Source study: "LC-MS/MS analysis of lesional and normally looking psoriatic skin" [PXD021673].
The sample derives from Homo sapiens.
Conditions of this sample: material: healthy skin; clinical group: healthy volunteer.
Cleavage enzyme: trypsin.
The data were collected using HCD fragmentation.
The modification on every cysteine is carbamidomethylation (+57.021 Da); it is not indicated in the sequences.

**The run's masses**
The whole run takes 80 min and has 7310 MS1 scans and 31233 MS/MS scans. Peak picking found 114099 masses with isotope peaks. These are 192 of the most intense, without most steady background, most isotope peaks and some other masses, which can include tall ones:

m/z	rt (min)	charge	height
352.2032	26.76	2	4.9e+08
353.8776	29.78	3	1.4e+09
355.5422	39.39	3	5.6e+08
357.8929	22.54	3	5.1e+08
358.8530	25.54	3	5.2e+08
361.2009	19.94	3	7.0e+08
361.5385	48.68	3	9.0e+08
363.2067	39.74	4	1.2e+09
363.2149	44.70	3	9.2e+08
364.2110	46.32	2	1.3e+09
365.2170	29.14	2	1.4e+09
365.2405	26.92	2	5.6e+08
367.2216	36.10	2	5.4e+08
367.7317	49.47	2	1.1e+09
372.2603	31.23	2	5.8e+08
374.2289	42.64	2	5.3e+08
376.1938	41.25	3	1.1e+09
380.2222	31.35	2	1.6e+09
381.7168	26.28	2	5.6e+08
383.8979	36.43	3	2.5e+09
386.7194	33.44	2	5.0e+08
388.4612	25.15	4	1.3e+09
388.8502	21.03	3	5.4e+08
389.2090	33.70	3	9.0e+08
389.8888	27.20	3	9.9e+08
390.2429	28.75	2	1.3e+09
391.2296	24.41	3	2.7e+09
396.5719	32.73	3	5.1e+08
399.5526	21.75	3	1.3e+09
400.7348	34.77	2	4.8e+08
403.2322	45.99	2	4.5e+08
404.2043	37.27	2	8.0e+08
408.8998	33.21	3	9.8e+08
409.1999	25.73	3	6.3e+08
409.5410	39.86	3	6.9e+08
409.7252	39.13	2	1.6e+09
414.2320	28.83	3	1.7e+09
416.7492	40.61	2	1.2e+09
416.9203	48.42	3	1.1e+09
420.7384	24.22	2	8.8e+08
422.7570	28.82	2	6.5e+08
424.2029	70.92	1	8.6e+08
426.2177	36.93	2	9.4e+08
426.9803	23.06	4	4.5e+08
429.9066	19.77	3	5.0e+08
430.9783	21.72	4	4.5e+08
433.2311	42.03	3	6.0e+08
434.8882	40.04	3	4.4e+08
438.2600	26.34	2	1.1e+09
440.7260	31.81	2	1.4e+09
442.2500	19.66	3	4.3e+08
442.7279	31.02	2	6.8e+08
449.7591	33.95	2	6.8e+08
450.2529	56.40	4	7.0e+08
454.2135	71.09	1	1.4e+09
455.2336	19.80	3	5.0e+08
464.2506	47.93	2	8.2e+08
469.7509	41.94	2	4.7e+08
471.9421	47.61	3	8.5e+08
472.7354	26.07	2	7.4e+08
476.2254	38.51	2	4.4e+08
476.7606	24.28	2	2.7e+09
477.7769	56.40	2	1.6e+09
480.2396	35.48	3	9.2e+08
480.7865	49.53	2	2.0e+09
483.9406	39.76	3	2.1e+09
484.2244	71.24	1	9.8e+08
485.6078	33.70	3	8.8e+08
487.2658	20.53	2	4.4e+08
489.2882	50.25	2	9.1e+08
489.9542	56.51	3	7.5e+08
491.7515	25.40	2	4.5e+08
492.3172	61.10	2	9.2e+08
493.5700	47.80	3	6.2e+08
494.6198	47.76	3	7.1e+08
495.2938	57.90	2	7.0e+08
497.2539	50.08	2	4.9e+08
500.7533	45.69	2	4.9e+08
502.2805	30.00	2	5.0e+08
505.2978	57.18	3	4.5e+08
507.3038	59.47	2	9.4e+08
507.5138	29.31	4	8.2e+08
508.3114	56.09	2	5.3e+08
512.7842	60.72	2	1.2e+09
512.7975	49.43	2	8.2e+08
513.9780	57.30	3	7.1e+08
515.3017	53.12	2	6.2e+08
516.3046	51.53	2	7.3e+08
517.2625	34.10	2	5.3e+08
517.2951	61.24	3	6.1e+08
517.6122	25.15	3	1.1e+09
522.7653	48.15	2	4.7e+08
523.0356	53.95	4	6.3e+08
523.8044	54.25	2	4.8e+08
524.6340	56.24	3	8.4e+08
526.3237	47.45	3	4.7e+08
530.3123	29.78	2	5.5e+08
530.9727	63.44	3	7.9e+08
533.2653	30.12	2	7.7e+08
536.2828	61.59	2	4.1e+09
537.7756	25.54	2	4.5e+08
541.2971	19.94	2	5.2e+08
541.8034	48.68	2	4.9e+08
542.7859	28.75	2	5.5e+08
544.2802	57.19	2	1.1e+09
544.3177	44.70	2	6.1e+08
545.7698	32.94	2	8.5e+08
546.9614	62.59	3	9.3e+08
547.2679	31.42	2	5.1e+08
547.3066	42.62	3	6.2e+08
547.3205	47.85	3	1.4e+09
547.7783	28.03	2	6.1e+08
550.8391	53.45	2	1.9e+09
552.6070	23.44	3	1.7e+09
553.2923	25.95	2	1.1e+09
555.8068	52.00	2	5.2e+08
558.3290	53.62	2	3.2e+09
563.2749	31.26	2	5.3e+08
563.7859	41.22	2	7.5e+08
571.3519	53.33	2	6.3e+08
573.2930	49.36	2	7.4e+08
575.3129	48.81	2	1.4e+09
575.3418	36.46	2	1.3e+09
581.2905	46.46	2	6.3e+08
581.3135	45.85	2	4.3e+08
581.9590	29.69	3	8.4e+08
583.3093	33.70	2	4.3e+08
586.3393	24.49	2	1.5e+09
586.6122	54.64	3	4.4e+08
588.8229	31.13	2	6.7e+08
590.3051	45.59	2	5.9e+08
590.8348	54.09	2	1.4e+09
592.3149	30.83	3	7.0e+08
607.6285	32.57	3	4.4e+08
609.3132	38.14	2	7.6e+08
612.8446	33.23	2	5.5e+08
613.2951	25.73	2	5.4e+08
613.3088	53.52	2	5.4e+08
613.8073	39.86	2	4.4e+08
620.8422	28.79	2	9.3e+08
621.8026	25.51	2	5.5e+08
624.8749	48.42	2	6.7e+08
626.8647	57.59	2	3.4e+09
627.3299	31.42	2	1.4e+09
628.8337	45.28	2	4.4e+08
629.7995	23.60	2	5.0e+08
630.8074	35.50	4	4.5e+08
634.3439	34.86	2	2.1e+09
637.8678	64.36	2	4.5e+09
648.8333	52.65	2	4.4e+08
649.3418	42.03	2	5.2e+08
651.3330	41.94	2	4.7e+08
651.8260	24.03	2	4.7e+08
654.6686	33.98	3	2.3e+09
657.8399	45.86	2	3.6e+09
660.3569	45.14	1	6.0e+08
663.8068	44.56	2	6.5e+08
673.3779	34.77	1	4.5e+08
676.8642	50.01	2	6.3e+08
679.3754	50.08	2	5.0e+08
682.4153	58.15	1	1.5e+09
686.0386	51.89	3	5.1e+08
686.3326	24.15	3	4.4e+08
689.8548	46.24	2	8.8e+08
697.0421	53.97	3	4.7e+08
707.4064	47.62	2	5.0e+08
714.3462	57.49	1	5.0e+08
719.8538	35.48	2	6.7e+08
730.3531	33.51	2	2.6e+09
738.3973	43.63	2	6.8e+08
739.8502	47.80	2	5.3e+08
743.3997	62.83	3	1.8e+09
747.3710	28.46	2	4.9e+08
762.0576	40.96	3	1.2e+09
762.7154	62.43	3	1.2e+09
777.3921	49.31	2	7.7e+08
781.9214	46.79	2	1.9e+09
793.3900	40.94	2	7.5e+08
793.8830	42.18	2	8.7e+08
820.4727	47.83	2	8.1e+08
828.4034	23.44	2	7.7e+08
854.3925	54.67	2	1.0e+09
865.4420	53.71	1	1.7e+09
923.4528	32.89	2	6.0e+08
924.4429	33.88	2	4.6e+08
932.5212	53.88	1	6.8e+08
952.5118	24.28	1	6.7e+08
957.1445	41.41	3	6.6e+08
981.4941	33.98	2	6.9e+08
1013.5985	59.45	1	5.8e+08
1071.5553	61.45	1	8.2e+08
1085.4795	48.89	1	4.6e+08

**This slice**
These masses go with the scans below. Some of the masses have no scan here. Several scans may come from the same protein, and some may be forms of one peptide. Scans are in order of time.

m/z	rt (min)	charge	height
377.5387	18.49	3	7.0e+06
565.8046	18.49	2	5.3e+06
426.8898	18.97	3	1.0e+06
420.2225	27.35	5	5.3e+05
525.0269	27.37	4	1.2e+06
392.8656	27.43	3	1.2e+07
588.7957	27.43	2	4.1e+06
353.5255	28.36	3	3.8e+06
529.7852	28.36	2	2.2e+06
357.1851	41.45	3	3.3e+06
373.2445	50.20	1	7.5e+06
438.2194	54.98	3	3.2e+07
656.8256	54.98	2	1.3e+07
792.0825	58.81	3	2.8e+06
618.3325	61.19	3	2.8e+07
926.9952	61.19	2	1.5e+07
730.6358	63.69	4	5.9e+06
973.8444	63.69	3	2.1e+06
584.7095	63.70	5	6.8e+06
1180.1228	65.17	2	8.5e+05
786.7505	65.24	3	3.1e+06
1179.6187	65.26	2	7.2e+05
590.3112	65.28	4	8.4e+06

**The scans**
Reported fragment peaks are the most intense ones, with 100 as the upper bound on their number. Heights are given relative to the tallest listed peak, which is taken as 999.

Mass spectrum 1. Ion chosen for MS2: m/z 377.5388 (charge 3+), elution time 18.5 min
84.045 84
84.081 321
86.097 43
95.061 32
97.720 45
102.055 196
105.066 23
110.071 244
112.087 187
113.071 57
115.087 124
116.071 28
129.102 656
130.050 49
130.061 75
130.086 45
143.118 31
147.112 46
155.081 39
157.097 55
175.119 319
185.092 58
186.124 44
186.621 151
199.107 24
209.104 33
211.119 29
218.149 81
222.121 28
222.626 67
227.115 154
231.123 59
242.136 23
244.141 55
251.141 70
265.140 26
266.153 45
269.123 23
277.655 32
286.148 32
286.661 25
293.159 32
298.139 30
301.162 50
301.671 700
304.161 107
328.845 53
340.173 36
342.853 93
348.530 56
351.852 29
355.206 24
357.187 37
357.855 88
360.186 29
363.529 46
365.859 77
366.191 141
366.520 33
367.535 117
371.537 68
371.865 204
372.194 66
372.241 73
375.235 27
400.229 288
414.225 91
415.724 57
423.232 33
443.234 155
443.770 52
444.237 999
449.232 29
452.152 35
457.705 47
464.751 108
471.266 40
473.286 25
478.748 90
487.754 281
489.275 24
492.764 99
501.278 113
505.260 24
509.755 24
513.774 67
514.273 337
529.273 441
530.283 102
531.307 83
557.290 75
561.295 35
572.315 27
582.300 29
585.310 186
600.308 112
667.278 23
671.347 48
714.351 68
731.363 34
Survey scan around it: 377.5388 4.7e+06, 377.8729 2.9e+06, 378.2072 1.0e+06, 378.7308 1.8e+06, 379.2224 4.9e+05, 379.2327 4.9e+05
Peptide call: SRGVEAARER
ID confidence: near certain, 99%
Source protein: Glucose-6-phosphate isomerase (GPI, P06744)
Assignments: 444.237 [y(8)++], 301.671 [y(5)++], 129.102 [internal GV-CO], 529.273 [b(5)], 514.273 [y(4)-NH3], 175.119 [y(1)], 400.229 [b(4)], 371.865 [precursor-NH3+++], 102.055 [imm. E], 112.087 [imm. R-NH3], 585.310 [y(5)-NH3], 443.234 [y(3)-NH3], 227.115 [b(2)-NH3], 366.191 [y(6)++], 501.278 [a(5)], 600.308 [b(6)], 304.161 [y(2)], 414.225 [b(8)++], 478.748 [b(9)++], 84.045 [imm. E-H2O], 714.351 [y(6)-NH3], 371.537 [precursor-H2O+++], 513.774 [y(9)-NH3++], 415.724 [y(7)++], 348.530 [y(9)+++], 157.097 [internal GV], 244.141 [b(2)], 301.162 [b(3)], 671.347 [b(7)], 266.153 [y(4)++], 357.187 [y(6)-H2O++], 286.148 [y(2)-H2O], 293.159 [y(5)-NH3++], 582.300 [b(6)-H2O], 222.121 [y(3)-NH3++], 572.315 [a(6)], 265.140 [b(5)++]

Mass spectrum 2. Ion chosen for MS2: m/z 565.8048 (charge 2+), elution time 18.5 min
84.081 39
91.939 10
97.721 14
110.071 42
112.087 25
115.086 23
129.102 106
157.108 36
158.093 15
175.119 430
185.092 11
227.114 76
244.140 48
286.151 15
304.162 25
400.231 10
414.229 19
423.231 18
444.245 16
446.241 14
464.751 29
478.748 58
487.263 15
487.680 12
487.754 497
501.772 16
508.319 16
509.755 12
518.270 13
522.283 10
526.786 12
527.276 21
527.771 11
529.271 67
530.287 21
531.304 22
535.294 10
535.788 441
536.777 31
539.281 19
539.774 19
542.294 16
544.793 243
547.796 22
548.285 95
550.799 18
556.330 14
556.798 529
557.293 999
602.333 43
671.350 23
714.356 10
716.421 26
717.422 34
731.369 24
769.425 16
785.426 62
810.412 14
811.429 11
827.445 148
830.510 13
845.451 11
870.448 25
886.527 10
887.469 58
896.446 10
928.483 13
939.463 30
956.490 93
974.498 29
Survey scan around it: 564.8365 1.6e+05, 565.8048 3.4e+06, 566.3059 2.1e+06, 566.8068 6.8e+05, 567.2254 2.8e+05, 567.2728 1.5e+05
The same neutral mass as scan 1, in a different charge state and at about the same time. Shared peaks include scan 1's b(4), b(5), b(7), b(8)++, b(9)++, y(1), y(2) and y(8)++.
Peptide call: SRGVEAARER
ID confidence: near certain, 99%
Source protein: Glucose-6-phosphate isomerase (GPI, P06744)
Assignments: 557.293 [precursor-NH3++], 556.798 [precursor-H2O++], 175.119 [y(1)], 827.445 [b(8)], 956.490 [b(9)], 227.114 [b(2)-NH3], 529.271 [b(5)], 478.748 [b(9)++], 887.469 [y(8)], 244.140 [b(2)], 602.333 [y(5)], 157.108 [y(1)-H2O], 939.463 [b(9)-NH3], 870.448 [y(8)-NH3], 304.162 [y(2)], 112.087 [imm. R-NH3], 731.369 [y(6)], 671.350 [b(7)], 531.304 [y(4)], 414.229 [b(8)++], 444.245 [y(8)++], 286.151 [y(2)-H2O], 158.093 [y(1)-NH3], 810.412 [b(8)-NH3], 522.283 [y(9)++], 714.356 [y(6)-NH3], 400.231 [b(4)]

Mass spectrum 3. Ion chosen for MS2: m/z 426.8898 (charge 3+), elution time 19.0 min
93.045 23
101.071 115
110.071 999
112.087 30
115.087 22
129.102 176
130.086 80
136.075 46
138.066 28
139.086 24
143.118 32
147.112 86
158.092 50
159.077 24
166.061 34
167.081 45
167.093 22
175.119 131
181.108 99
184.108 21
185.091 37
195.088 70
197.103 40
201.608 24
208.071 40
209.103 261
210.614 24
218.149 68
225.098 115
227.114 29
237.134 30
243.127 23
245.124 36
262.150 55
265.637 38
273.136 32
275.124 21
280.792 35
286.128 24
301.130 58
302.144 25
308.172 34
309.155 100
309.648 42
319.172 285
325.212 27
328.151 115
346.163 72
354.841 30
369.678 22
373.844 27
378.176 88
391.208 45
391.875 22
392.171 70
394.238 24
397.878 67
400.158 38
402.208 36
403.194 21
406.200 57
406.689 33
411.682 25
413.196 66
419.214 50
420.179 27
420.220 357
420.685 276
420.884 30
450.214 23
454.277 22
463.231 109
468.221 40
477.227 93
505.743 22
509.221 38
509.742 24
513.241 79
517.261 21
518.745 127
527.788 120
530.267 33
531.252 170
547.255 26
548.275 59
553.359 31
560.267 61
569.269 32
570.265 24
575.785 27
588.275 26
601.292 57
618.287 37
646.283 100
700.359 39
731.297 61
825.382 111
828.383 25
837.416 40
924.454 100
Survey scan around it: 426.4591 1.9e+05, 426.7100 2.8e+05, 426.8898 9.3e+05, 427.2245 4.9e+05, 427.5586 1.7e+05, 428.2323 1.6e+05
Peptide call: SHIRTDDVHAK
ID confidence: near certain, 99%
Source protein: ATP-dependent RNA helicase DDX1 (DDX1, Q92499)
Assignments: 110.071 [imm. H], 129.102 [y(1)-H2O], 527.788 [y(9)++], 225.098 [b(2)], 825.382 [b(7)], 924.454 [b(8)], 147.112 [y(1)], 130.086 [y(1)-NH3], 218.149 [y(2)], 397.878 [y(10)+++], 413.196 [b(7)++], 197.103 [a(2)], 308.172 [internal VHA], 112.087 [imm. R-NH3], 420.884 [precursor-H2O+++], 454.277 [y(4)]
Probably mixed in: HAHYHHGLTTQTGSR, 4+, precursor 426.46. Ions: 175.119 [y(1)], 209.103 [b(2)], 262.150 [y(2)], 319.172 [y(3)], 346.163 [b(3)], 420.220 [y(4)], 509.221 [b(4)], 548.275 [y(5)], 646.283 [b(5)]

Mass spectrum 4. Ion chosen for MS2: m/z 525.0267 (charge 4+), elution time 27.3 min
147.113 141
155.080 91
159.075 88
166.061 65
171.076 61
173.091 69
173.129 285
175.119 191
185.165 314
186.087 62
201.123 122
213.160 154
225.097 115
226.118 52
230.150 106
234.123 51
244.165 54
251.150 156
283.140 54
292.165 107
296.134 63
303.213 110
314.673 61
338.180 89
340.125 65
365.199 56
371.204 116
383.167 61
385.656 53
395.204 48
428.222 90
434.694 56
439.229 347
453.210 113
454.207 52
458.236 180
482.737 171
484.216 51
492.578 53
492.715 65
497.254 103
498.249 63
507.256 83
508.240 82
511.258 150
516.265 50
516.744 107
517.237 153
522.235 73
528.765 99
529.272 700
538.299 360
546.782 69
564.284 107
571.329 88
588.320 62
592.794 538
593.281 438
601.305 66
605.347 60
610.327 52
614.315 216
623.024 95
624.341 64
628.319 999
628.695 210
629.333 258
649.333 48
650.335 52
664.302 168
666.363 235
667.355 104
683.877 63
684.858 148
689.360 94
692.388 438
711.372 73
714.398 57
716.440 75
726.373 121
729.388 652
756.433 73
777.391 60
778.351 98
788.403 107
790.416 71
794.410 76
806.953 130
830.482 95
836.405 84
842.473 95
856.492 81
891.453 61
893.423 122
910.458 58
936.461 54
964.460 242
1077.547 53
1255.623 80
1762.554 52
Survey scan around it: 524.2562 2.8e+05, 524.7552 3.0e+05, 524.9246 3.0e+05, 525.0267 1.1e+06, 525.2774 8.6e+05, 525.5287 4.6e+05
Peptide call: YKGPARDPGGGAGAITVASHSK
ID confidence: near certain, 99%
Source protein: Protein FAM83H (FAM83H, Q6ZRV2)
Assignments: 628.319 [b(14)++], 529.272 [y(5)], 729.388 [y(7)], 592.794 [b(13)++], 458.236 [y(4)], 511.258 [y(5)-H2O], 684.858 [b(15)++], 147.113 [y(1)], 726.373 [b(16)-H2O++], 371.204 [y(3)], 292.165 [b(2)], 788.403 [b(7)], 564.284 [b(12)++], 528.765 [b(11)++], 842.473 [y(8)], 1255.623 [b(14)], 711.372 [y(7)-H2O], 296.134 [internal ASH], 186.087 [internal GGA], 314.673 [y(6)++], 383.167 [internal ASHS], 365.199 [y(7)++], 226.118 [internal GPA], 610.327 [y(6)-H2O], 395.204 [internal VASH]

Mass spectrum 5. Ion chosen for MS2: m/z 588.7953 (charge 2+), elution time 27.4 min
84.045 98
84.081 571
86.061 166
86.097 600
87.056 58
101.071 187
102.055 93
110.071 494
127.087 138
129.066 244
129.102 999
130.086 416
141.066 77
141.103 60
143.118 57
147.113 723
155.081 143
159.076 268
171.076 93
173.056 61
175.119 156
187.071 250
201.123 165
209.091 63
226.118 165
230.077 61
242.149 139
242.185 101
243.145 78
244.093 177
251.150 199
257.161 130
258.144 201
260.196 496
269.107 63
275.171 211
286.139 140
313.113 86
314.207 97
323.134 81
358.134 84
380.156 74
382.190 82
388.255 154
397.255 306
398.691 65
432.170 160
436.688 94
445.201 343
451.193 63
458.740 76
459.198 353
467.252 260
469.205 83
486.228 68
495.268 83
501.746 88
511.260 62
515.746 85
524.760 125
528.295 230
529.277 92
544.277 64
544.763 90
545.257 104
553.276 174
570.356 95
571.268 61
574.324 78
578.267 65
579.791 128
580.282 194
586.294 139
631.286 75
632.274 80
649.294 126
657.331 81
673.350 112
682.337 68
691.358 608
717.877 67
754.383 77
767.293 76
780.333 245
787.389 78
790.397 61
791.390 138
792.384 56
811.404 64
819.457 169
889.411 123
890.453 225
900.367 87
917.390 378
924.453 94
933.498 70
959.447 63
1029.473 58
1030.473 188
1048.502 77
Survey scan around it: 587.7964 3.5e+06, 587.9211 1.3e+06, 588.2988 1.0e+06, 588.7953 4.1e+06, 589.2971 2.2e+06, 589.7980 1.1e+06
Peptide call: AGDNKYMHLK
ID confidence: near certain, 99%
Source protein: Cystatin-A (CSTA, P01040)
Assignments: 129.102 [y(1)-H2O], 147.113 [y(1)], 691.358 [y(5)], 86.097 [imm. L/I], 84.081 [imm. K-NH3], 260.196 [y(2)], 110.071 [imm. H], 130.086 [y(1)-NH3], 917.390 [b(8)], 459.198 [b(8)++], 397.255 [y(3)], 467.252 [y(7)++], 780.333 [b(7)], 129.066 [b(2)], 528.295 [y(4)], 251.150 [internal HL], 580.282 [precursor-NH3++], 1030.473 [b(9)], 101.071 [a(2)], 244.093 [b(3)], 553.276 [y(9)++], 819.457 [y(6)], 432.170 [internal YMH], 579.791 [precursor-H2O++], 649.294 [b(6)], 524.760 [y(8)++], 545.257 [internal YMHL], 242.185 [y(2)-H2O], 544.763 [y(9)-NH3++], 900.367 [b(8)-NH3], 515.746 [b(9)++], 358.134 [b(4)], 469.205 [b(5)-NH3], 382.190 [internal MHL], 243.145 [internal NK], 458.740 [y(7)-NH3++], 631.286 [b(6)-H2O], 933.498 [y(7)], 486.228 [b(5)], 269.107 [internal MH], 230.077 [internal DN], 173.056 [internal GD], 87.056 [imm. N]

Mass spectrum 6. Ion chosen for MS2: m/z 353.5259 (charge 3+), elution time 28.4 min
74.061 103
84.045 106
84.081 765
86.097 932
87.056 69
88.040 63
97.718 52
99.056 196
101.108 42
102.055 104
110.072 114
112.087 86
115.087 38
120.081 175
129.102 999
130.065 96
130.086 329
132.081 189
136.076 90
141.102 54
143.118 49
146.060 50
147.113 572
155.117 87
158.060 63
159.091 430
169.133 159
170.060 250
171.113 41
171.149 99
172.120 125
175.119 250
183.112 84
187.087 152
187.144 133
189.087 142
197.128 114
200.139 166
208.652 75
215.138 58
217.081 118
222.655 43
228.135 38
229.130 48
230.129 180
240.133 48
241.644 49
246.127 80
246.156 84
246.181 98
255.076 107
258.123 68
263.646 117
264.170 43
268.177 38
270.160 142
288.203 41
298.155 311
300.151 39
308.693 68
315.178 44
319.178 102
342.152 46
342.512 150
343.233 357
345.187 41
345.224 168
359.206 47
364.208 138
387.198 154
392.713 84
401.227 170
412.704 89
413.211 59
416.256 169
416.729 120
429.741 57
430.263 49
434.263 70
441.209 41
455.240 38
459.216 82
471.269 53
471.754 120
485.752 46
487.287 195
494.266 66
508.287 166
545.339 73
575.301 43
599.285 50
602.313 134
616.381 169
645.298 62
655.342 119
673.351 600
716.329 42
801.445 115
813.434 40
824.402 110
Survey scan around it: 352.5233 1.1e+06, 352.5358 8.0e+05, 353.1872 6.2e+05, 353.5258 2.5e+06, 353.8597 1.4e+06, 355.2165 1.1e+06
Peptide call: AWKADGSPVK
ID confidence: near certain, 99%
Source protein: Immunoglobulin lambda-1 light chain (P0DOX8) (or a close relative)
Assignments: 129.102 [y(1)-H2O], 84.081 [imm. K-NH3], 673.351 [y(7)], 147.113 [y(1)], 159.091 [imm. W], 343.233 [y(3)], 130.086 [y(1)-NH3], 487.287 [y(5)], 230.129 [a(2)], 401.227 [y(8)++], 602.313 [y(6)], 172.120 [y(3)++], 655.342 [y(7)-H2O], 801.445 [y(8)], 74.061 [y(1)++], 246.181 [y(2)], 392.713 [y(8)-NH3++], 258.123 [b(2)], 494.266 [y(9)++], 88.040 [imm. D], 430.263 [y(4)], 229.130 [b(4)++], 485.752 [y(9)-NH3++], 101.108 [imm. K], 716.329 [b(7)]

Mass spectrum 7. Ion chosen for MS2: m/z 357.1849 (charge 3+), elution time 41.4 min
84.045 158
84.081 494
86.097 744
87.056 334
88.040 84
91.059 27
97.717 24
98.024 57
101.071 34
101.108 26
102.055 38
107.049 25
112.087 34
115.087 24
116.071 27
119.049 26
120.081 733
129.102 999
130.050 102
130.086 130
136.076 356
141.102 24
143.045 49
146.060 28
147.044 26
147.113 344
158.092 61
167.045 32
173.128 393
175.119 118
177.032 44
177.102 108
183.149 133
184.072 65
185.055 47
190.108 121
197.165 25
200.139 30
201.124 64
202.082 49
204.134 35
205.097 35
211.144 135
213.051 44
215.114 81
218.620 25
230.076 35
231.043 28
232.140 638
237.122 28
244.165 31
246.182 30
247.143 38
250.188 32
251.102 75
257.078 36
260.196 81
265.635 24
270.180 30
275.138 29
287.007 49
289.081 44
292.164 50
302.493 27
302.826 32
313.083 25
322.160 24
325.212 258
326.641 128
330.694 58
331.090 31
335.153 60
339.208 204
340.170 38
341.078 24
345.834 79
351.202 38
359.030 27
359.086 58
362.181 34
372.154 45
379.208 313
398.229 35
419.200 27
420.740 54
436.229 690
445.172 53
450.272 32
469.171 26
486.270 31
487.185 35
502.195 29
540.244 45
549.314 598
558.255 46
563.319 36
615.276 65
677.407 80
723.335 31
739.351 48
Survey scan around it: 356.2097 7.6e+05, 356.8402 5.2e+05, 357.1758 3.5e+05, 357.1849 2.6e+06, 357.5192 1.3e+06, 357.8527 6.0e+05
Peptide call: NDYKLGFGR
ID confidence: near certain, 99%
Source protein: Microfibril-associated glycoprotein 4 (MFAP4, P55083)
Assignments: 86.097 [imm. L/I], 120.081 [imm. F], 436.229 [y(4)], 232.140 [y(2)], 549.314 [y(5)], 84.081 [imm. K-NH3], 136.076 [imm. Y], 87.056 [a(1)], 379.208 [y(3)], 339.208 [y(6)++], 190.108 [y(3)++], 175.119 [y(1)], 177.102 [internal GF-CO], 88.040 [imm. D], 215.114 [y(2)-NH3], 677.407 [y(6)], 158.092 [y(1)-NH3], 330.694 [y(6)-NH3++], 420.740 [y(7)++], 292.164 [internal YK], 202.082 [a(2)], 213.051 [b(2)-NH3], 205.097 [internal GF], 230.076 [b(2)], 362.181 [y(3)-NH3], 112.087 [imm. R-NH3], 419.200 [y(4)-NH3], 101.108 [imm. K], 218.620 [y(4)++]

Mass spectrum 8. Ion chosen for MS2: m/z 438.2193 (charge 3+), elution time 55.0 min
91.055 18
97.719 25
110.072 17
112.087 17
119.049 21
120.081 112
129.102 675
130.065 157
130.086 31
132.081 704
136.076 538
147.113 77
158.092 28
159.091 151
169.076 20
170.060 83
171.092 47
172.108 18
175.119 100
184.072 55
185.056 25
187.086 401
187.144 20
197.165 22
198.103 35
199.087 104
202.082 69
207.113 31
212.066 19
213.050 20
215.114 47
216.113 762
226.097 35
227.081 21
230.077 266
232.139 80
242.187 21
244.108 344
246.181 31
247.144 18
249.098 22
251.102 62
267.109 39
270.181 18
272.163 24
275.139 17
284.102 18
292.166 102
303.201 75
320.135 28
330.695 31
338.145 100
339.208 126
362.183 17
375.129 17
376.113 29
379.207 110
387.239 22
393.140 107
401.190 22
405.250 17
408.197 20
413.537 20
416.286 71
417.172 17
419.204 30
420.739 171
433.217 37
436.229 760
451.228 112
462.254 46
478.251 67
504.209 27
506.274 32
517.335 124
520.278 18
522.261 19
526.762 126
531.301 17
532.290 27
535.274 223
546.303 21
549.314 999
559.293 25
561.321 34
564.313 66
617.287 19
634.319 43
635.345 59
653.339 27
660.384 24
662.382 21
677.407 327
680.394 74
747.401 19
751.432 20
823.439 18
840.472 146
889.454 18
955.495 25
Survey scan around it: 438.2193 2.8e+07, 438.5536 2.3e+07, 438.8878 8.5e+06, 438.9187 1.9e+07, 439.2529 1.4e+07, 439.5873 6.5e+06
Against scan 7, this peptide measures about 243.10 Da heavier. The peaks in common include that scan's y(1), y(2), y(3), y(4), y(5), y(6), y(6)++ and y(7)++.
Peptide call: GWNDYKLGFGR
ID confidence: near certain, 99%
Source protein: Microfibril-associated glycoprotein 4 (MFAP4, P55083)
Assignments: 549.314 [y(5)], 216.113 [a(2)], 436.229 [y(4)], 136.076 [imm. Y], 244.108 [b(2)], 677.407 [y(6)], 230.077 [internal ND], 535.274 [y(9)++], 420.739 [y(7)++], 159.091 [imm. W], 840.472 [y(7)], 526.762 [y(9)-NH3++], 339.208 [y(6)++], 120.081 [imm. F], 379.207 [y(3)], 393.140 [internal NDY], 292.166 [internal YK], 175.119 [y(1)], 232.139 [y(2)], 202.082 [internal ND-CO], 478.251 [y(8)++], 215.114 [y(2)-NH3], 226.097 [b(2)-H2O], 330.695 [y(6)-NH3++], 419.204 [y(4)-NH3], 158.092 [y(1)-NH3], 532.290 [y(5)-NH3], 955.495 [y(8)], 660.384 [y(6)-NH3], 242.187 [internal KL], 520.278 [internal DYKL], 823.439 [y(7)-NH3], 112.087 [imm. R-NH3], 405.250 [internal YKL], 362.183 [y(3)-NH3]
Probably mixed in: EHALLAYTLGVK, 3+, precursor 438.92. Ions: 147.113 [y(1)], 246.181 [y(2)], 267.109 [b(2)], 303.201 [y(3)], 338.145 [b(3)], 416.286 [y(4)], 451.228 [b(4)], 517.335 [y(5)], 564.313 [b(5)], 635.345 [b(6)], 680.394 [y(6)], 751.432 [y(7)]

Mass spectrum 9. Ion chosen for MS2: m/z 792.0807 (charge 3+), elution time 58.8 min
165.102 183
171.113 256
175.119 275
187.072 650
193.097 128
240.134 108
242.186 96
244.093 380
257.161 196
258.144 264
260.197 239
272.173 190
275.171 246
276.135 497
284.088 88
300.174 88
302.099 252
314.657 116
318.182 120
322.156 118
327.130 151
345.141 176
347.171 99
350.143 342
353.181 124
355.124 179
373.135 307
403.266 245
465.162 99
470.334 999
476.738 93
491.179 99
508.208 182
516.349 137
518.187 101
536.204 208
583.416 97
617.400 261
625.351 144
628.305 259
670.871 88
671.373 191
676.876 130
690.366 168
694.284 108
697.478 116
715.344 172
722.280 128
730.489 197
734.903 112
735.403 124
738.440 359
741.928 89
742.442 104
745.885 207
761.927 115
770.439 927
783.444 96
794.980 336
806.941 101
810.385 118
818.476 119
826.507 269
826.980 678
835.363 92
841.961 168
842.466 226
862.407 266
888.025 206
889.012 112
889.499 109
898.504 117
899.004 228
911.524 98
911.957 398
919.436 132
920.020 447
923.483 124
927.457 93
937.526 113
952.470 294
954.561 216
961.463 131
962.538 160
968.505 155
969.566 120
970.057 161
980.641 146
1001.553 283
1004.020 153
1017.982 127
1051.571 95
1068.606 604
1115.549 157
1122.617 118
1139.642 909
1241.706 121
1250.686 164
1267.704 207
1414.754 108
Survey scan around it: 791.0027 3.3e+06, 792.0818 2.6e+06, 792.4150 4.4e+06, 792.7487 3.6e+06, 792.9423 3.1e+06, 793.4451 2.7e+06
Peptide call: ADGEYWLGLQNM[Oxidation]HLLTLKQK
ID confidence: near certain, 99%
Source protein: Microfibril-associated glycoprotein 4 (MFAP4, P55083)
Assignments: 770.439 [y(13)++], 826.980 [y(14)++], 187.072 [b(2)], 920.020 [y(15)++], 244.093 [b(3)], 738.440 [y(13)-CH4SO++], 794.980 [y(14)-CH4SO++], 373.135 [b(4)], 1001.553 [y(16)++], 258.144 [y(2)-NH3], 617.400 [y(5)], 302.099 [internal DGE], 275.171 [y(2)], 403.266 [y(3)], 536.204 [b(5)], 888.025 [y(15)-CH4SO++], 730.489 [y(6)], 257.161 [y(2)-H2O], 508.208 [a(5)], 355.124 [b(4)-H2O], 345.141 [a(4)], 516.349 [y(4)], 676.876 [y(11)-NH3++], 722.280 [b(6)], 1241.706 [y(10)], 761.927 [y(13)-NH3++], 694.284 [a(6)], 518.187 [b(5)-H2O], 465.162 [internal DGEY], 835.363 [b(7)], 741.928 [y(12)++], 284.088 [internal DGE-H2O]

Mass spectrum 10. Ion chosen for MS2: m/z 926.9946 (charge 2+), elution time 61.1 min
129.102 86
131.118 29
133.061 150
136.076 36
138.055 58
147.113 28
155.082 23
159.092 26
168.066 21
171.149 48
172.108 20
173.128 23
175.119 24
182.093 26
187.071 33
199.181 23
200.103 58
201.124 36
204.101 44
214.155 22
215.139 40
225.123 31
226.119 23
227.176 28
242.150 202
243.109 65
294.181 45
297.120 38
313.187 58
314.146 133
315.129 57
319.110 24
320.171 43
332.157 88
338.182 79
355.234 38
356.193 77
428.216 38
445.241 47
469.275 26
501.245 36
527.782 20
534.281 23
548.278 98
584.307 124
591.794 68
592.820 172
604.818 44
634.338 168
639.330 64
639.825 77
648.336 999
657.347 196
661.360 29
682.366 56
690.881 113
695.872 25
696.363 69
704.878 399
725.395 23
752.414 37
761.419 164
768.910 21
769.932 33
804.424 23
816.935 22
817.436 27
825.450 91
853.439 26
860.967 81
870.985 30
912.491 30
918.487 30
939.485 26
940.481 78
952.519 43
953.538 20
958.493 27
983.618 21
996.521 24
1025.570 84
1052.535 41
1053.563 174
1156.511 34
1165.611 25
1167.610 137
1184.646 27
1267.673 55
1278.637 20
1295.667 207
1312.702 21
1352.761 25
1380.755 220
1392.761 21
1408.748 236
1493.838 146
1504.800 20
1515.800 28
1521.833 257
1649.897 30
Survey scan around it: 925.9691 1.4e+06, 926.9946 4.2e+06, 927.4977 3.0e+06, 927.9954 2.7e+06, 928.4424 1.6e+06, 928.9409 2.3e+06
Peptide call: ISHYRPWINQILQAN
ID confidence: near certain, 99%
Source protein: Chymase (CMA1, P23946)
Assignments: 648.336 [b(10)++], 704.878 [b(11)++], 1521.833 [b(12)], 1408.748 [b(11)], 1380.755 [a(11)], 1295.667 [b(10)], 242.150 [internal QI], 657.347 [b(5)], 1053.563 [b(8)], 761.419 [b(12)++], 133.061 [y(1)], 1493.838 [a(12)], 1167.610 [b(9)], 314.146 [y(3)-H2O], 584.307 [b(9)++], 825.450 [b(13)++], 332.157 [y(3)], 1025.570 [a(8)], 860.967 [b(14)++], 338.182 [b(3)], 940.481 [b(7)], 639.825 [b(10)-NH3++], 356.193 [internal INQ], 696.363 [b(11)-NH3++], 243.109 [internal NQ], 639.330 [internal PWINQ], 313.187 [internal LQA], 200.103 [internal QA], 315.129 [y(3)-NH3], 1267.673 [a(10)], 445.241 [y(4)], 204.101 [y(2)], 320.171 [b(3)-H2O], 428.216 [y(4)-NH3], 355.234 [internal QIL], 752.414 [b(12)-H2O++], 201.124 [b(2)], 501.245 [b(4)], 136.076 [imm. Y], 187.071 [y(2)-NH3], 918.487 [precursor-NH3++], 1649.897 [b(13)], 1515.800 [y(12)], 227.176 [internal IL], 817.436 [b(13)-NH3++ M+1], 159.092 [imm. W], 469.275 [internal INQI], 695.872 [b(11)-H2O++], 173.128 [a(2)], 199.181 [internal IL-CO], 816.935 [b(13)-NH3++], 214.155 [internal QI-CO], 1278.637 [b(10)-NH3], 172.108 [internal QA-CO], 1504.800 [b(12)-NH3]

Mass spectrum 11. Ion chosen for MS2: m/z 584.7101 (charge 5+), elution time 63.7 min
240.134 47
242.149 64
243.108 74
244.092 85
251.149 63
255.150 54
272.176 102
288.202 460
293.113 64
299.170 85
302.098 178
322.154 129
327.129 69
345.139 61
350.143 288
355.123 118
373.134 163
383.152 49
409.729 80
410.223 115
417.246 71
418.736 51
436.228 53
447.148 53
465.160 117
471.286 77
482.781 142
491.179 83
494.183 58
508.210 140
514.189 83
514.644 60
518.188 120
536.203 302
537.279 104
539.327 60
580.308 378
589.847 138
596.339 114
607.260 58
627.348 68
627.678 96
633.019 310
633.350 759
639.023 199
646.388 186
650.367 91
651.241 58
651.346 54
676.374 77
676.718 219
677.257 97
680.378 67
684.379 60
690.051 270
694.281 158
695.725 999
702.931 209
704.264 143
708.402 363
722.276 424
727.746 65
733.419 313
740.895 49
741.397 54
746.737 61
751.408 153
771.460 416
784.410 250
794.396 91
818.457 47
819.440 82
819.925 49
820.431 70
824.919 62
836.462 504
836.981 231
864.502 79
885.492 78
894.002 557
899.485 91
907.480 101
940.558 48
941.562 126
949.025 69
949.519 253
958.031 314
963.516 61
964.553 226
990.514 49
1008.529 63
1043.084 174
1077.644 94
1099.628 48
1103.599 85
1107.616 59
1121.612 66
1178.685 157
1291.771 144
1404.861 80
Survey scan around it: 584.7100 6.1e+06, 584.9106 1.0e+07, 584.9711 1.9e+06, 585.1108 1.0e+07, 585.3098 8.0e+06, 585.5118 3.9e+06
Relative to scan 9, the neutral mass is about 545.29 Da heavier. The peaks in common include that scan's b(3), b(4), b(5) and b(6). Moved by the same mass, divided by the ion's charge: that scan's y(13)++ to 1043.084 (y(17)++ here), y(14)++ to 1099.628 (y(18)++ here).
Peptide call: ADGEYWLGLQNMHLLTLKQKYELR
ID confidence: near certain, 99%
Source protein: Microfibril-associated glycoprotein 4 (MFAP4, P55083)
Assignments: 695.725 [y(17)+++], 894.002 [y(14)++], 836.462 [y(6)], 288.202 [y(2)], 722.276 [b(6)], 771.460 [y(12)++], 580.308 [y(4)], 708.402 [y(5)], 958.031 [y(15)++], 733.419 [y(18)+++], 536.203 [b(5)], 949.519 [y(15)-NH3++], 836.981 [y(13)++], 964.553 [y(7)], 676.718 [y(16)+++], 702.931 [y(11)++], 639.023 [y(15)+++], 646.388 [y(10)++], 302.098 [internal DGE], 1043.084 [y(17)++], 373.134 [b(4)], 694.281 [a(6)], 1178.685 [y(9)], 1291.771 [y(10)], 704.264 [b(6)-H2O], 482.781 [y(7)++], 589.847 [y(9)++], 518.188 [b(5)-H2O], 355.123 [b(4)-H2O], 465.160 [internal DGEY], 410.223 [y(6)-NH3++], 596.339 [y(14)+++], 1077.644 [y(8)], 244.092 [b(3)], 299.170 [internal GLQ], 819.440 [y(6)-NH3], 1404.861 [y(11)], 409.729 [y(6)-H2O++], 885.492 [y(14)-NH3++], 243.108 [internal QN], 417.246 [y(3)], 949.025 [y(15)-H2O++], 242.149 [internal LQ], 293.113 [internal EY], 251.149 [internal HL], 345.139 [a(4)], 514.644 [y(12)+++], 539.327 [y(8)++], 418.736 [y(6)++], 383.152 [internal NMH], 1099.628 [y(18)++], 818.457 [y(6)-H2O]

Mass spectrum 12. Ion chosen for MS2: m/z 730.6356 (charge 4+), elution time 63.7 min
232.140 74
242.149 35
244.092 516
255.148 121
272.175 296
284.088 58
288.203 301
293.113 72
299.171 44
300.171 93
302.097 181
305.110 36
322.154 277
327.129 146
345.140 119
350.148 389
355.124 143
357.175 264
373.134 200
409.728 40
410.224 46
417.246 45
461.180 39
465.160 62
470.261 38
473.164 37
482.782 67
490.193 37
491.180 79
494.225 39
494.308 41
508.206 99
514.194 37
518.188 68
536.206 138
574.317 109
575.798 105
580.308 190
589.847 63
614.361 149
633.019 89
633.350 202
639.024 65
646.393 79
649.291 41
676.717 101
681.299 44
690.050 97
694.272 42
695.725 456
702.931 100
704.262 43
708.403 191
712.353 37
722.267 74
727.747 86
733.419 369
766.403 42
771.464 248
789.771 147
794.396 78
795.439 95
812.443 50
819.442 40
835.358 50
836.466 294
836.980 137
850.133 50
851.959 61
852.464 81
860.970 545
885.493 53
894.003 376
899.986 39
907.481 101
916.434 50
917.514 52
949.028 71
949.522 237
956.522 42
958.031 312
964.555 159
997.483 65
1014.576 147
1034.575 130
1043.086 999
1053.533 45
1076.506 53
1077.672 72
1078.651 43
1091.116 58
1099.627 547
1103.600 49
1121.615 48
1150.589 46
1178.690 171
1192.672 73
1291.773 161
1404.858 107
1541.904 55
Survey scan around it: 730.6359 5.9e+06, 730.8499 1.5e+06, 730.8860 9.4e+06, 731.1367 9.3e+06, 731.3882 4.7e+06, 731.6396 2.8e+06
The same neutral mass as scan 11, at another charge and at about the same time. Recurring here: that scan's y(14)++, y(15)++, y(15)+++, y(16)+++, y(17)++, y(17)+++, y(18)++ and y(18)+++.
Peptide call: ADGEYWLGLQNMHLLTLKQKYELR
ID confidence: near certain, 99%
Source protein: Microfibril-associated glycoprotein 4 (MFAP4, P55083)
Assignments: 1043.086 [y(17)++], 1099.627 [y(18)++], 244.092 [b(3)], 695.725 [y(17)+++], 350.148 [internal YW], 894.003 [y(14)++], 733.419 [y(18)+++], 958.031 [y(15)++], 288.203 [y(2)], 272.175 [internal WL-CO], 836.466 [y(6)], 322.154 [internal YW-CO], 771.464 [y(12)++], 949.522 [y(15)-NH3++], 373.134 [b(4)], 708.403 [y(5)], 580.308 [y(4)], 302.097 [internal DGE], 1178.690 [y(9)], 1291.773 [y(10)], 964.555 [y(7)], 1014.576 [y(16)++], 355.124 [b(4)-H2O], 836.980 [y(13)++], 1034.575 [y(17)-NH3++], 345.140 [a(4)], 1404.858 [y(11)], 676.717 [y(16)+++], 702.931 [y(11)++], 795.439 [y(19)+++], 300.171 [internal WL], 646.393 [y(10)++], 1192.672 [y(19)++], 293.113 [internal EY], 949.028 [y(15)-H2O++], 518.188 [b(5)-H2O], 482.782 [y(7)++], 639.024 [y(15)+++], 589.847 [y(9)++], 465.160 [internal DGEY], 1091.116 [y(18)-NH3++], 284.088 [internal DGE-H2O], 1541.904 [y(12)], 885.493 [y(14)-NH3++], 835.358 [b(7)], 410.224 [y(6)-NH3++], 417.246 [y(3)], 299.171 [internal GLQ], 704.262 [b(6)-H2O], 819.442 [y(6)-NH3], 409.728 [y(6)-H2O++], 242.149 [internal LQ]

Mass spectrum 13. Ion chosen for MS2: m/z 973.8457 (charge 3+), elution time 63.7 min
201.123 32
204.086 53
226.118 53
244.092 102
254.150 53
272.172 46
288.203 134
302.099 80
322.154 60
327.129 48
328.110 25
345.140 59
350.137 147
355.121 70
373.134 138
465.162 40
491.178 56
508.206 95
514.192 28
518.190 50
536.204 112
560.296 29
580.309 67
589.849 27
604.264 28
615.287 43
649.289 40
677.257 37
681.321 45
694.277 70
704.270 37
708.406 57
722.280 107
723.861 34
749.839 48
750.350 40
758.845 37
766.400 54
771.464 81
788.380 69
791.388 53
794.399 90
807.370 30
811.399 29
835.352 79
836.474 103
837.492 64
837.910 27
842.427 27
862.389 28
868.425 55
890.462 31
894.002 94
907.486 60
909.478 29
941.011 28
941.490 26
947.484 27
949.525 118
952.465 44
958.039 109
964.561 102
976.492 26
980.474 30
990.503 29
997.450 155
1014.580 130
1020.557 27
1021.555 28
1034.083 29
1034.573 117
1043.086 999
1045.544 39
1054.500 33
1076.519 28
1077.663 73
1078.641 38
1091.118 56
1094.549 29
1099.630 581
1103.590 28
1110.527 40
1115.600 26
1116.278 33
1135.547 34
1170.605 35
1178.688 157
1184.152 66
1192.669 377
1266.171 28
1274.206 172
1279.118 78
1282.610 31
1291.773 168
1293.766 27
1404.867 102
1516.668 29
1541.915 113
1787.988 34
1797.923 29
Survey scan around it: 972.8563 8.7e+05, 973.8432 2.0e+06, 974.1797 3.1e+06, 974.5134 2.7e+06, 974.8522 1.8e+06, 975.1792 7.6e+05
The same neutral mass as scan 11, in a different charge state and at about the same time. Shared peaks include that scan's y(9)++, y(10), y(11), y(12)++, y(14)++, y(15)++, y(17)++ and y(18)++.
Peptide call: ADGEYWLGLQNMHLLTLKQKYELR
ID confidence: near certain, 99%
Source protein: Microfibril-associated glycoprotein 4 (MFAP4, P55083)
Assignments: 1043.086 [y(17)++], 1099.630 [y(18)++], 1192.669 [y(19)++], 1274.206 [y(20)++], 1291.773 [y(10)], 1178.688 [y(9)], 350.137 [internal GEY], 373.134 [b(4)], 288.203 [y(2)], 1014.580 [y(16)++], 949.525 [y(15)-NH3++], 1034.573 [y(17)-NH3++], 1541.915 [y(12)], 536.204 [b(5)], 958.039 [y(15)++], 722.280 [b(6)], 836.474 [y(6)], 244.092 [b(3)], 964.561 [y(7)], 1404.867 [y(11)], 508.206 [a(5)], 894.002 [y(14)++], 771.464 [y(12)++], 302.099 [internal DGE], 835.352 [b(7)], 355.121 [b(4)-H2O], 580.309 [y(4)], 1184.152 [y(19)-NH3++], 345.140 [a(4)], 708.406 [y(5)], 1091.118 [y(18)-NH3++], 518.190 [b(5)-H2O], 465.162 [internal DGEY], 704.270 [b(6)-H2O], 1170.605 [b(20)++], 807.370 [a(7)], 1034.083 [y(17)-H2O++], 589.849 [y(9)++]

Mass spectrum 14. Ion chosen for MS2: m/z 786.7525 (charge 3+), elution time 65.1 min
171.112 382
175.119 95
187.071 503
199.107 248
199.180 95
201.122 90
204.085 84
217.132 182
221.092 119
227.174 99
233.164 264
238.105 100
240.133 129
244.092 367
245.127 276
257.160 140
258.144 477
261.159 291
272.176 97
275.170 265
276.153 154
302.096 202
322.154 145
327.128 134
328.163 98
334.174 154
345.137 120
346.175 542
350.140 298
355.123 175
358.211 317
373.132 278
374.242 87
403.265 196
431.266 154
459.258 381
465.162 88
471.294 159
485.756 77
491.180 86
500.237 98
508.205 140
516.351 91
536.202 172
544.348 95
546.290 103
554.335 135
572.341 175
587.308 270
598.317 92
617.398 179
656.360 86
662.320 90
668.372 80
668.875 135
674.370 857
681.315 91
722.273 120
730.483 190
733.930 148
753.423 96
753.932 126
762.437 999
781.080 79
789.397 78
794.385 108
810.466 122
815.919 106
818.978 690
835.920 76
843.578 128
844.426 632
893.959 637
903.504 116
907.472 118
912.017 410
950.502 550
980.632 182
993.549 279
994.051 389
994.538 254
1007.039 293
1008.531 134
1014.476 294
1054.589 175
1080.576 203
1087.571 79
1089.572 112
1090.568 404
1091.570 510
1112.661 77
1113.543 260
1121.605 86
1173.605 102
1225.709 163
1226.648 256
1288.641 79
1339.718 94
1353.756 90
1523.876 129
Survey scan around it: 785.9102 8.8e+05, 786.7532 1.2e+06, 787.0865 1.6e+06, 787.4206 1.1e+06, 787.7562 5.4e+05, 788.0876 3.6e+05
Compared with scan 9, this peptide measures about 15.98 Da lighter. Shared peaks include that scan's b(4), b(5), b(6), y(2), y(3), y(4), y(5) and y(6). Shifted by that mass, divided by the ion's charge: that scan's y(10) to 1225.709, y(12)++ to 733.930, y(13)++ to 762.437, y(14)++ to 818.978, y(15)++ to 912.017.
Peptide call: ADGEYWLGLQNMHLLTLKQK
ID confidence: very likely, 90%
Source protein: Microfibril-associated glycoprotein 4 (MFAP4, P55083)
Assignments: 762.437 [y(13)++], 818.978 [y(14)++], 187.071 [b(2)], 258.144 [y(2)-NH3], 912.017 [y(15)++], 994.051 [y(16)++ M+1], 244.092 [b(3)], 993.549 [y(16)++], 373.132 [b(4)], 275.170 [y(2)], 302.096 [internal DGE], 403.265 [y(3)], 730.483 [y(6)], 980.632 [y(8)], 617.398 [y(5)], 355.123 [b(4)-H2O], 536.202 [b(5)], 1225.709 [y(10)], 471.294 [internal TLKQ], 733.930 [y(12)++], 508.205 [a(5)], 257.160 [y(2)-H2O], 668.875 [y(11)-NH3++], 1523.876 [y(13)], 843.578 [y(7)], 753.932 [y(13)-NH3++], 810.466 [y(14)-NH3++], 722.273 [b(6)], 345.137 [a(4)], 903.504 [y(15)-NH3++], 753.423 [y(13)-H2O++], 516.351 [y(4)], 1353.756 [y(11)], 465.162 [internal DGEY], 668.372 [y(11)-H2O++], 781.080 [precursor-NH3+++]

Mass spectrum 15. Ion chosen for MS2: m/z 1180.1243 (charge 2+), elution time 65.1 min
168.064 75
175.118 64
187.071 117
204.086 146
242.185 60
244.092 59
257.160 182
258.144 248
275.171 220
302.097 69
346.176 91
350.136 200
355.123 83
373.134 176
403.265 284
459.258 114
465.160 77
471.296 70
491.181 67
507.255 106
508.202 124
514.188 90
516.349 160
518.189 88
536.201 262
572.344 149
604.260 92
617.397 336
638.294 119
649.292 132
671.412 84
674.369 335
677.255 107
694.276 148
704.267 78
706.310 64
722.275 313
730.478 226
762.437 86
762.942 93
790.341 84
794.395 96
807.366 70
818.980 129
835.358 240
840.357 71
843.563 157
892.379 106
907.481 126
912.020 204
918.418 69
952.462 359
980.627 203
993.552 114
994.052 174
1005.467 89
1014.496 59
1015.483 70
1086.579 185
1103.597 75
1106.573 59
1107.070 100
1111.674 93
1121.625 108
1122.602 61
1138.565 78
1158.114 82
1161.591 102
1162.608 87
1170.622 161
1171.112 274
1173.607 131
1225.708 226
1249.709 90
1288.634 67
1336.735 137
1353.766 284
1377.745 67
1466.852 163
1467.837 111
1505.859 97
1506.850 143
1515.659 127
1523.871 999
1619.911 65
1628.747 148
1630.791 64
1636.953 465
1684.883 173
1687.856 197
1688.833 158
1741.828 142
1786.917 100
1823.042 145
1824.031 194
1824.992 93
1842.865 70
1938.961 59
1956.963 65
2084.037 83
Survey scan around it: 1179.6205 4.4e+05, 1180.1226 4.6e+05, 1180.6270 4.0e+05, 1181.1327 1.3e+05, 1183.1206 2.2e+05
Peptide call: ADGEYWLGLQNMHLLTLKQK via the M+1 peak
ID confidence: near certain, 99%
Source protein: Microfibril-associated glycoprotein 4 (MFAP4, P55083)
Assignments: 1523.871 [y(13)], 1636.953 [y(14)], 617.397 [y(5)], 722.275 [b(6)], 403.265 [y(3)], 1353.766 [y(11)], 1171.112 [precursor-NH3++], 536.201 [b(5)], 258.144 [y(2)-NH3], 835.358 [b(7)], 730.478 [y(6)], 1225.708 [y(10)], 275.171 [y(2)], 912.020 [y(15)++], 980.627 [y(8)], 350.136 [internal GEY], 1824.031 [y(15) M+1], 1086.579 [y(18)++], 257.160 [y(2)-H2O], 373.134 [b(4)], 994.052 [y(16)++ M+1], 1466.852 [y(12)], 1170.622 [precursor-H2O++], 516.349 [y(4)], 843.563 [y(7)], 1628.747 [b(14)], 1823.042 [y(15)], 1506.850 [y(13)-NH3], 1741.828 [b(15)], 1336.735 [y(11)-NH3], 818.980 [y(14)++], 1515.659 [b(13)], 508.202 [a(5)], 187.071 [b(2)], 993.552 [y(16)++], 892.379 [b(8)], 1107.070 [b(19)++ M+1], 1505.859 [y(13)-H2O], 1111.674 [y(9)], 762.942 [y(13)++ M+1], 1005.467 [b(9)], 518.189 [b(5)-H2O], 762.437 [y(13)++], 355.123 [b(4)-H2O], 2084.037 [b(18)], 704.267 [b(6)-H2O], 465.160 [internal DGEY], 1842.865 [b(16)], 807.366 [a(7)], 302.097 [internal DGE], 1619.911 [y(14)-NH3], 242.185 [internal LK], 1106.573 [b(19)++], 244.092 [b(3)]

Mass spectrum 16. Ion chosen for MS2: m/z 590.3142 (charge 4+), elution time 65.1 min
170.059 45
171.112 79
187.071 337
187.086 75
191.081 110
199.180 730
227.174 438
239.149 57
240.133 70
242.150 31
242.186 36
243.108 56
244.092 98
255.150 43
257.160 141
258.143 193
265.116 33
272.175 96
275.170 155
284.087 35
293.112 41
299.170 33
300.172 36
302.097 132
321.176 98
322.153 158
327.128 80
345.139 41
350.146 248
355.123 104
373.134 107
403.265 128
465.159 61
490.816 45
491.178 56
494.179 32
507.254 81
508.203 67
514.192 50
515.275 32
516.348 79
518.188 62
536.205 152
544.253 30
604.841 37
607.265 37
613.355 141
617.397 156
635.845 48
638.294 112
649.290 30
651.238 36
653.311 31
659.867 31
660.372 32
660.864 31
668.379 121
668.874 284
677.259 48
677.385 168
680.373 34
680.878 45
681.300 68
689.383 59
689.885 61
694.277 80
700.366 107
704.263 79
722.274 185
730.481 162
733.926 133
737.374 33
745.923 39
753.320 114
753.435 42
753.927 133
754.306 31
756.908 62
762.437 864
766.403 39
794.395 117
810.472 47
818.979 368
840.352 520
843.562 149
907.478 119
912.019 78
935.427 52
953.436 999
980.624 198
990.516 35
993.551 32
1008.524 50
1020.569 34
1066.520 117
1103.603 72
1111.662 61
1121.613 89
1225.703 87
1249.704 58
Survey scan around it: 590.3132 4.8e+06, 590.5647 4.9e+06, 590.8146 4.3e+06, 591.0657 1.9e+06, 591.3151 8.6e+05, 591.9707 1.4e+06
The same neutral mass as scan 14, in a different charge state and at about the same time. Recurring here: scan 14's y(7), y(8), y(10), y(12)++, y(13)++, y(14)++, y(15)++ and y(16)++.
Peptide call: ADGEYWLGLQNMHLLTLKQK
ID confidence: near certain, 99%
Source protein: Microfibril-associated glycoprotein 4 (MFAP4, P55083)
Assignments: 762.437 [y(13)++], 199.180 [internal LL-CO], 227.174 [internal LL], 818.979 [y(14)++], 187.071 [b(2)], 668.874 [y(11)-NH3++], 350.146 [internal YW], 980.624 [y(8)], 258.143 [y(2)-NH3], 722.274 [b(6)], 677.385 [y(11)++], 730.481 [y(6)], 322.153 [internal YW-CO], 617.397 [y(5)], 275.170 [y(2)], 843.562 [y(7)], 613.355 [y(10)++], 257.160 [y(2)-H2O], 733.926 [y(12)++], 753.927 [y(13)-NH3++], 302.097 [internal DGE], 403.265 [y(3)], 668.379 [y(11)-H2O++], 373.134 [b(4)], 355.123 [b(4)-H2O], 244.092 [b(3)], 272.175 [internal WL-CO], 1225.703 [y(10)], 694.277 [a(6)], 516.348 [y(4)], 704.263 [b(6)-H2O], 171.112 [internal LG], 912.019 [y(15)++], 518.188 [b(5)-H2O], 1111.662 [y(9)], 465.159 [internal DGEY], 243.108 [internal QN], 810.472 [y(14)-NH3++], 490.816 [y(8)++], 753.435 [y(13)-H2O++], 345.139 [a(4)], 293.112 [internal EY], 604.841 [y(10)-NH3++], 242.186 [internal LK], 300.172 [internal WL], 284.087 [internal DGE-H2O], 299.170 [internal GLQ], 265.116 [internal EY-CO], 993.551 [y(16)++], 242.150 [internal LQ]

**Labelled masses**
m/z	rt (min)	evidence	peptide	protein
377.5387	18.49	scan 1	SRGVEAARER	GPI
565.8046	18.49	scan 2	SRGVEAARER	GPI
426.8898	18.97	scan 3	SHIRTDDVHAK	DDX1
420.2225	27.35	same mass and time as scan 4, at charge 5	YKGPARDPGGGAGAITVASHSK	FAM83H
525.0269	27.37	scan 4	YKGPARDPGGGAGAITVASHSK	FAM83H
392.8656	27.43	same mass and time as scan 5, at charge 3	AGDNKYMHLK	CSTA
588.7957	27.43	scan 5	AGDNKYMHLK	CSTA
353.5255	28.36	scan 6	AWKADGSPVK	Immunoglobulin lambda-1 light chain (P0DOX8) (or a close relative)
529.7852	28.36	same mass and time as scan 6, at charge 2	AWKADGSPVK	Immunoglobulin lambda-1 light chain (P0DOX8) (or a close relative)
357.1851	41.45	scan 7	NDYKLGFGR	MFAP4
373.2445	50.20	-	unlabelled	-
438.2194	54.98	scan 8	GWNDYKLGFGR	MFAP4
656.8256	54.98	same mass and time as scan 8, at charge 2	GWNDYKLGFGR	MFAP4
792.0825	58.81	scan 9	ADGEYWLGLQNM[Oxidation]HLLTLKQK	MFAP4
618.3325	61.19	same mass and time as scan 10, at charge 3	ISHYRPWINQILQAN	CMA1
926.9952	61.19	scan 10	ISHYRPWINQILQAN	CMA1
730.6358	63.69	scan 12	ADGEYWLGLQNMHLLTLKQKYELR	MFAP4
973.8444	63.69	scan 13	ADGEYWLGLQNMHLLTLKQKYELR	MFAP4
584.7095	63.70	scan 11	ADGEYWLGLQNMHLLTLKQKYELR	MFAP4
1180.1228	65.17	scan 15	ADGEYWLGLQNMHLLTLKQK via the M+1 peak	MFAP4
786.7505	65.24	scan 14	ADGEYWLGLQNMHLLTLKQK	MFAP4
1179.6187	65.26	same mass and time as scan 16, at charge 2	ADGEYWLGLQNMHLLTLKQK	MFAP4
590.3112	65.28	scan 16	ADGEYWLGLQNMHLLTLKQK	MFAP4

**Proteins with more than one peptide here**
- Scans 7, 8, 9, 11, 12, 13, 14, 15 and 16: 4 peptides of Microfibril-associated glycoprotein 4 (MFAP4, P55083). These scans cover residues 95-129 of its 255 residues.